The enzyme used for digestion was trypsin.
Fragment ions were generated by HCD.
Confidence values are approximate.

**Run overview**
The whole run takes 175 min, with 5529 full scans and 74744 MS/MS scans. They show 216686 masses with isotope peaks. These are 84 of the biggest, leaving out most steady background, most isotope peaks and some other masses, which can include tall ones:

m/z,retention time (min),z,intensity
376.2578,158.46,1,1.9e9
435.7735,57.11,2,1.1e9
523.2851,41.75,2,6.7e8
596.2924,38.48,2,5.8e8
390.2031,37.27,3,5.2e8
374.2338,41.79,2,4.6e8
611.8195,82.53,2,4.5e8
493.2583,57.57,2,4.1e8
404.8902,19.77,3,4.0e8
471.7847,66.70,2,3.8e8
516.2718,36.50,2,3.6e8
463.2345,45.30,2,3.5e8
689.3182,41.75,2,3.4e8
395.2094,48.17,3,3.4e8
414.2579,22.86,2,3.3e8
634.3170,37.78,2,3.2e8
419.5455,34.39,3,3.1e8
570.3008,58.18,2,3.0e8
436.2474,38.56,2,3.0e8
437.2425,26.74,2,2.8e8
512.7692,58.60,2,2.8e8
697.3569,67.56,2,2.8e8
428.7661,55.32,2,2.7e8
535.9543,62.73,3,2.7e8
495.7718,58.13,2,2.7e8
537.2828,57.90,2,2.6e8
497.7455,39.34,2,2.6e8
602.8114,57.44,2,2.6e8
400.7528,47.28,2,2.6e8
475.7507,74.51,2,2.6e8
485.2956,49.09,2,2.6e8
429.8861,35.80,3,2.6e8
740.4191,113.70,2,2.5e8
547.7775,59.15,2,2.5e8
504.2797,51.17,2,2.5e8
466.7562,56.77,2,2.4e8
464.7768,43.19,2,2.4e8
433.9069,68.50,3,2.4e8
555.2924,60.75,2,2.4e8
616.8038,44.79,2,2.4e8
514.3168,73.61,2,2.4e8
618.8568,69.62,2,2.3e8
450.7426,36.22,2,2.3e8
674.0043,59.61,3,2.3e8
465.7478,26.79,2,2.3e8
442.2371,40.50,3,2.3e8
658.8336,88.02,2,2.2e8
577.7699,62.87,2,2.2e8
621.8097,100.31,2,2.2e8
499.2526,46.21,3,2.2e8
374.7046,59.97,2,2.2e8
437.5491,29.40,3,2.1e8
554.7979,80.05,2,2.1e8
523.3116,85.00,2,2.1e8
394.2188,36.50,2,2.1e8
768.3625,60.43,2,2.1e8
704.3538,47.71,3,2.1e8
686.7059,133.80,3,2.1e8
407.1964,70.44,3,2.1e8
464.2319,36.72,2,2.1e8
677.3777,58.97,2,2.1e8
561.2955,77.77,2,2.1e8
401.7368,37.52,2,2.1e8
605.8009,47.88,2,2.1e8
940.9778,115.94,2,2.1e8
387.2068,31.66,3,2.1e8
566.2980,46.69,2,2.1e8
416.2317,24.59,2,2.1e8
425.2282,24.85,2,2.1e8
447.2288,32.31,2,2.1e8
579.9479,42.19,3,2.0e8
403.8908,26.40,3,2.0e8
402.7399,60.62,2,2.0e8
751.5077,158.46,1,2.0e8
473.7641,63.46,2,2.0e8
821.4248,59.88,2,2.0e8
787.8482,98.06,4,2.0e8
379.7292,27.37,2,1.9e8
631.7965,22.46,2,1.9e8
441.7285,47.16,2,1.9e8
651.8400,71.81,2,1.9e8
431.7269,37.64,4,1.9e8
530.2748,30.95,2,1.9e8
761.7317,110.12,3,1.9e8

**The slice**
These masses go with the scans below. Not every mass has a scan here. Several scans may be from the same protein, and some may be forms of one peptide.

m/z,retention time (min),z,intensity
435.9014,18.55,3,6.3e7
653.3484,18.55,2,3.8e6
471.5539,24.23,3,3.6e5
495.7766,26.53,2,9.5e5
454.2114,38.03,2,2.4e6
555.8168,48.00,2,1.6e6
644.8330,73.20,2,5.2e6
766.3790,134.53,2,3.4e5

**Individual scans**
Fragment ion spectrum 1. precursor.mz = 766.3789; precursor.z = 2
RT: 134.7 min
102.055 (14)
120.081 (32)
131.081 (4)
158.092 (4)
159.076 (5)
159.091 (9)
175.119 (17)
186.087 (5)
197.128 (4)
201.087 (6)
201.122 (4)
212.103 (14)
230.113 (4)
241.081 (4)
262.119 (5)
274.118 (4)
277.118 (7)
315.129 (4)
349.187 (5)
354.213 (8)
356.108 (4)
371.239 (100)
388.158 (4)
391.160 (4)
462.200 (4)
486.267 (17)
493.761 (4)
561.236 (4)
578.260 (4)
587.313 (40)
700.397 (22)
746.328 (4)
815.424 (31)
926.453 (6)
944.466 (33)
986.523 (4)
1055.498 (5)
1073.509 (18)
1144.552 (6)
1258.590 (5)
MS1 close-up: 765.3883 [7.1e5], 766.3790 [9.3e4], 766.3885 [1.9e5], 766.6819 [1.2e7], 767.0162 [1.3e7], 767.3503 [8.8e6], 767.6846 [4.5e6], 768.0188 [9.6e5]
Identified fragments: 175.119: y1 +R | 944.466: y8 | 1073.509: y9 +E | 159.076: b2 +TG | 158.092: y1-NH3 | 926.453: y8-H2O | 1055.498: y9-H2O | 131.081: a2 | 102.055: imm(E)
Candidates, best first: {"TGDKGEQDAEGRLR": "fairly high", "EAEMERALLQGER": "very low"}
More than one peptide fits the precursor and some of the fragments.

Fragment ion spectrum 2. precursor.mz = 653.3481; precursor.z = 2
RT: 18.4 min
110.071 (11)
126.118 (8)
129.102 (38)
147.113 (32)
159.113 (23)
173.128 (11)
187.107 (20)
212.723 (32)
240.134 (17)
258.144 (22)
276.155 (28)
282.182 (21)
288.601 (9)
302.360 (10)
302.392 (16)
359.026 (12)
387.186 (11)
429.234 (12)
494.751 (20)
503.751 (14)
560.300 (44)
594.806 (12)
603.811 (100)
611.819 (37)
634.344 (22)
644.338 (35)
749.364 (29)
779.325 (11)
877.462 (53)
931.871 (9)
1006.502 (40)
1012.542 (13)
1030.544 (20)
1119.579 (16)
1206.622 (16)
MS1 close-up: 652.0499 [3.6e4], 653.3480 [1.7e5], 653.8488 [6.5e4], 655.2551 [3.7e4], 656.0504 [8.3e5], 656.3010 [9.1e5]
Identified fragments: 147.113: y1 +K | 276.155: y2 +E | 634.344: y5 +TKE | 749.364: y6 +D | 877.462: y7 +K | 1006.502: y8 +E | 503.751: y8^2 | 1119.579: y9 +L | 560.300: y9^2 | 1206.622: y10 +S | 603.811: y10^2 | 187.107: b2 +VS | 429.234: b4 +LE | 1030.544: b9 | 129.102: y1-H2O | 258.144: y2-H2O | 387.186: y3-H2O | 494.751: y8-H2O^2 | 594.806: y10-H2O^2 | 282.182: b3-H2O | 1012.542: b9-H2O | 159.113: a2 | 644.338: parent-H2O^2
Candidates, best first: {"VSLEKDTKEEK": "fairly high"}

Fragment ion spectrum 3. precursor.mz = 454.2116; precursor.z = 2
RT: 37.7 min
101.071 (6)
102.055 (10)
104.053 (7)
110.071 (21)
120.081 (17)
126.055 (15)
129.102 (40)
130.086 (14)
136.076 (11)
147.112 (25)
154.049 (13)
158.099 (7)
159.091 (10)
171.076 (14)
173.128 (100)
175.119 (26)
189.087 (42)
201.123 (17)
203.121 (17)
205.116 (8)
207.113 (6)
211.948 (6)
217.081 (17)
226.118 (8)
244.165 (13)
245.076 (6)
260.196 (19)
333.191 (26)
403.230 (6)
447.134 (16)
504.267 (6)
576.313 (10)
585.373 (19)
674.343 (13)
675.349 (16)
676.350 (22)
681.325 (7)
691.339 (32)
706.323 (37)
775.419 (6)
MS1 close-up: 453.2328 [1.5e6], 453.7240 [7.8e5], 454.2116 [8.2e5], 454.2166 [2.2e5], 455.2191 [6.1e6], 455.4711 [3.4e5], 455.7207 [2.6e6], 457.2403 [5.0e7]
Identified fragments: 147.112: y1 +K | 576.313: y5 | 129.102: y1-H2O | 130.086: y1-NH3 | 101.071: imm(Q) | 102.055: imm(E) | 120.081: imm(F)
Candidates, best first: {"SDEPFQGK": "medium", "SEDPFQGK": "very low"}
Two adjacent residues could be the other way round.

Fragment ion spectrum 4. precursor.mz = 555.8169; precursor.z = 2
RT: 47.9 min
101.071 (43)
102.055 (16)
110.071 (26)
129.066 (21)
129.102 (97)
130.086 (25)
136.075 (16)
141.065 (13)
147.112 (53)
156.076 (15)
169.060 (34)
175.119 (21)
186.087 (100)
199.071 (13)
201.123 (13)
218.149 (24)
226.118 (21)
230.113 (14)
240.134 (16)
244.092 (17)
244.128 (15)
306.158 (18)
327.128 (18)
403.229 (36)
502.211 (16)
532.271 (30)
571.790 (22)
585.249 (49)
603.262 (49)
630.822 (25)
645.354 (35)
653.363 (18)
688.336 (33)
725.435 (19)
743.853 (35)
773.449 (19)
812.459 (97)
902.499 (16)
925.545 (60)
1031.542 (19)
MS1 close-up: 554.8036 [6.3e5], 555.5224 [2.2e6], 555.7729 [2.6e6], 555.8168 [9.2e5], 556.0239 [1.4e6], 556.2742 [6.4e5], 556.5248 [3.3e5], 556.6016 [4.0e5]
Identified fragments: 147.112: y1 +K | 218.149: y2 +A | 226.118: b2 +QP | 129.102: y1-H2O | 130.086: y1-NH3 | 201.123: y2-NH3 | 725.435: y8-H2O | 403.229: b9-NH3^2 | 101.071: a1
Candidates, best first: {"QPAASAAKPAAK": "medium", "GVGATKPPAGGAK": "very low"}
More than one peptide fits the precursor and some of the fragments.
Probable second peptide in the scan: DKEETIQDTQEEKLEGGAAK, charge 4, m/z 555.52; its peaks: 244.128: b2 | 502.211: b4 | 532.271: y6 | 603.262: b5 | 645.354: y7 | 773.449: y8 | 902.499: y9 | 1031.542: y10

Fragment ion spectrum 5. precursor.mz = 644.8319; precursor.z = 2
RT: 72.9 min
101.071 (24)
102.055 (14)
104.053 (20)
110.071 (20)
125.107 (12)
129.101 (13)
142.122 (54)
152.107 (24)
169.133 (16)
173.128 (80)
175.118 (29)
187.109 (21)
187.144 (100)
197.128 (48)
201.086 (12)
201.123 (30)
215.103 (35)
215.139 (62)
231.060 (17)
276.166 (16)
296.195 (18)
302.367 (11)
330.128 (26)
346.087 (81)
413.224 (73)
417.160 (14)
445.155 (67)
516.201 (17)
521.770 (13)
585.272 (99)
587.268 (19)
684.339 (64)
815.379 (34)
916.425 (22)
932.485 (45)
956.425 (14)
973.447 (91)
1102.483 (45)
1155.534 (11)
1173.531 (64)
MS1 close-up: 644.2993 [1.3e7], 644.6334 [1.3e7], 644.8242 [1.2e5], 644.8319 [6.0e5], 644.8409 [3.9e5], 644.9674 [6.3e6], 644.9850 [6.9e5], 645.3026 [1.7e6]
Identified fragments: 175.118: y1 +R | 585.272: b6 | 684.339: b7 +V | 815.379: b8 +M | 102.055: imm(E) | 104.053: imm(M)
Candidates, best first: {"DGLIEGVMDIAR": "fairly high", "LDQPMTEIVSR": "very low"}
More than one peptide fits the precursor and some of the fragments.
Probable second peptide in the scan: LTVDDDVAEGTMVGDHTR, charge 3, m/z 644.30; its peaks: 215.139: b2 | 276.166: y2 | 413.224: y3 | 916.425: y8 | 973.447: y9 | 1102.483: y10 | 1173.531: y11

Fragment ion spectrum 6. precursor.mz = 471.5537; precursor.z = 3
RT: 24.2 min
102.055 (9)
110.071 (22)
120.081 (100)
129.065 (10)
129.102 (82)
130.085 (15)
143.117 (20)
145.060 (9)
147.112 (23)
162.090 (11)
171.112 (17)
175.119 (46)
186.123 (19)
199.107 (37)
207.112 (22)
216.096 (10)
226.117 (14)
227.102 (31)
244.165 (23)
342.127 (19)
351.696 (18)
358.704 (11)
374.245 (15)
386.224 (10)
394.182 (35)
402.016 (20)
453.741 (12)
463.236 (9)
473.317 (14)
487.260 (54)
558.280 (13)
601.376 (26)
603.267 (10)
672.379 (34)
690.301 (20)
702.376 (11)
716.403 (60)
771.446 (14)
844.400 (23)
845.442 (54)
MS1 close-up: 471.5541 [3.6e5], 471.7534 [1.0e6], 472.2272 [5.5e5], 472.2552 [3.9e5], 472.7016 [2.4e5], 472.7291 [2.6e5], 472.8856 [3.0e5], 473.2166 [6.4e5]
Identified fragments: 175.119: y1 +R | 716.403: y6 | 358.704: y6^2 | 845.442: y7 +E | 102.055: a1 | 110.071: imm(H)
Candidates, best first: {"EHGDEEPMLVTR": "medium"}

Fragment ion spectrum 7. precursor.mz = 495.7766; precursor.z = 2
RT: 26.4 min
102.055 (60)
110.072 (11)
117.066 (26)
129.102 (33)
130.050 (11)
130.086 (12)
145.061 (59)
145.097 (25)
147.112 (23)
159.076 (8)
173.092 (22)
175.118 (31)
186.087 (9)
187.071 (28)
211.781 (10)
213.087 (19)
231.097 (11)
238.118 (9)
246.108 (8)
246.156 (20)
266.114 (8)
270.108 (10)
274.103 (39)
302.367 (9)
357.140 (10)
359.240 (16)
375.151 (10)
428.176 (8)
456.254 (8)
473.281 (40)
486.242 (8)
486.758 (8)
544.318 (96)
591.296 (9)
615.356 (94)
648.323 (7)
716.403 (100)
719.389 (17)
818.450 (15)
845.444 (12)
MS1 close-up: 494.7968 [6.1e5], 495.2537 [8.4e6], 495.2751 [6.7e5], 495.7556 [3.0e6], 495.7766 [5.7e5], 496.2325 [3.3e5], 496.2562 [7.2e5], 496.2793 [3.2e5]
Identified fragments: 147.112: y1 +K | 591.296: y5 | 719.389: y6 +K | 818.450: y7 +V | 173.092: b2 +AT | 129.102: y1-H2O | 130.086: y1-NH3 | 145.097: a2
Candidates, best first: {"ATVKDDLTK": "fairly high"}
Probable second peptide in the scan: SGETAANIAR, charge 2, m/z 495.25; its peaks: 145.061: b2 | 175.118: y1 | 246.156: y2 | 274.103: b3 | 359.240: y3 | 375.151: b4 | 473.281: y4 | 544.318: y5 | 615.356: y6 | 716.403: y7 | 845.444: y8

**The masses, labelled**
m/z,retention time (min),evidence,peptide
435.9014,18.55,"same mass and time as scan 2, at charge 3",VSLEKDTKEEK
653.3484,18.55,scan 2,VSLEKDTKEEK
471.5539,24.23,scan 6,EHGDEEPMLVTR (uncertain)
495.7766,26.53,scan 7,ATVKDDLTK
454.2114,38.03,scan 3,SDEPFQGK (uncertain)
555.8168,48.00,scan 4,QPAASAAKPAAK (uncertain)
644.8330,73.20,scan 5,DGLIEGVMDIAR
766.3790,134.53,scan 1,TGDKGEQDAEGRLR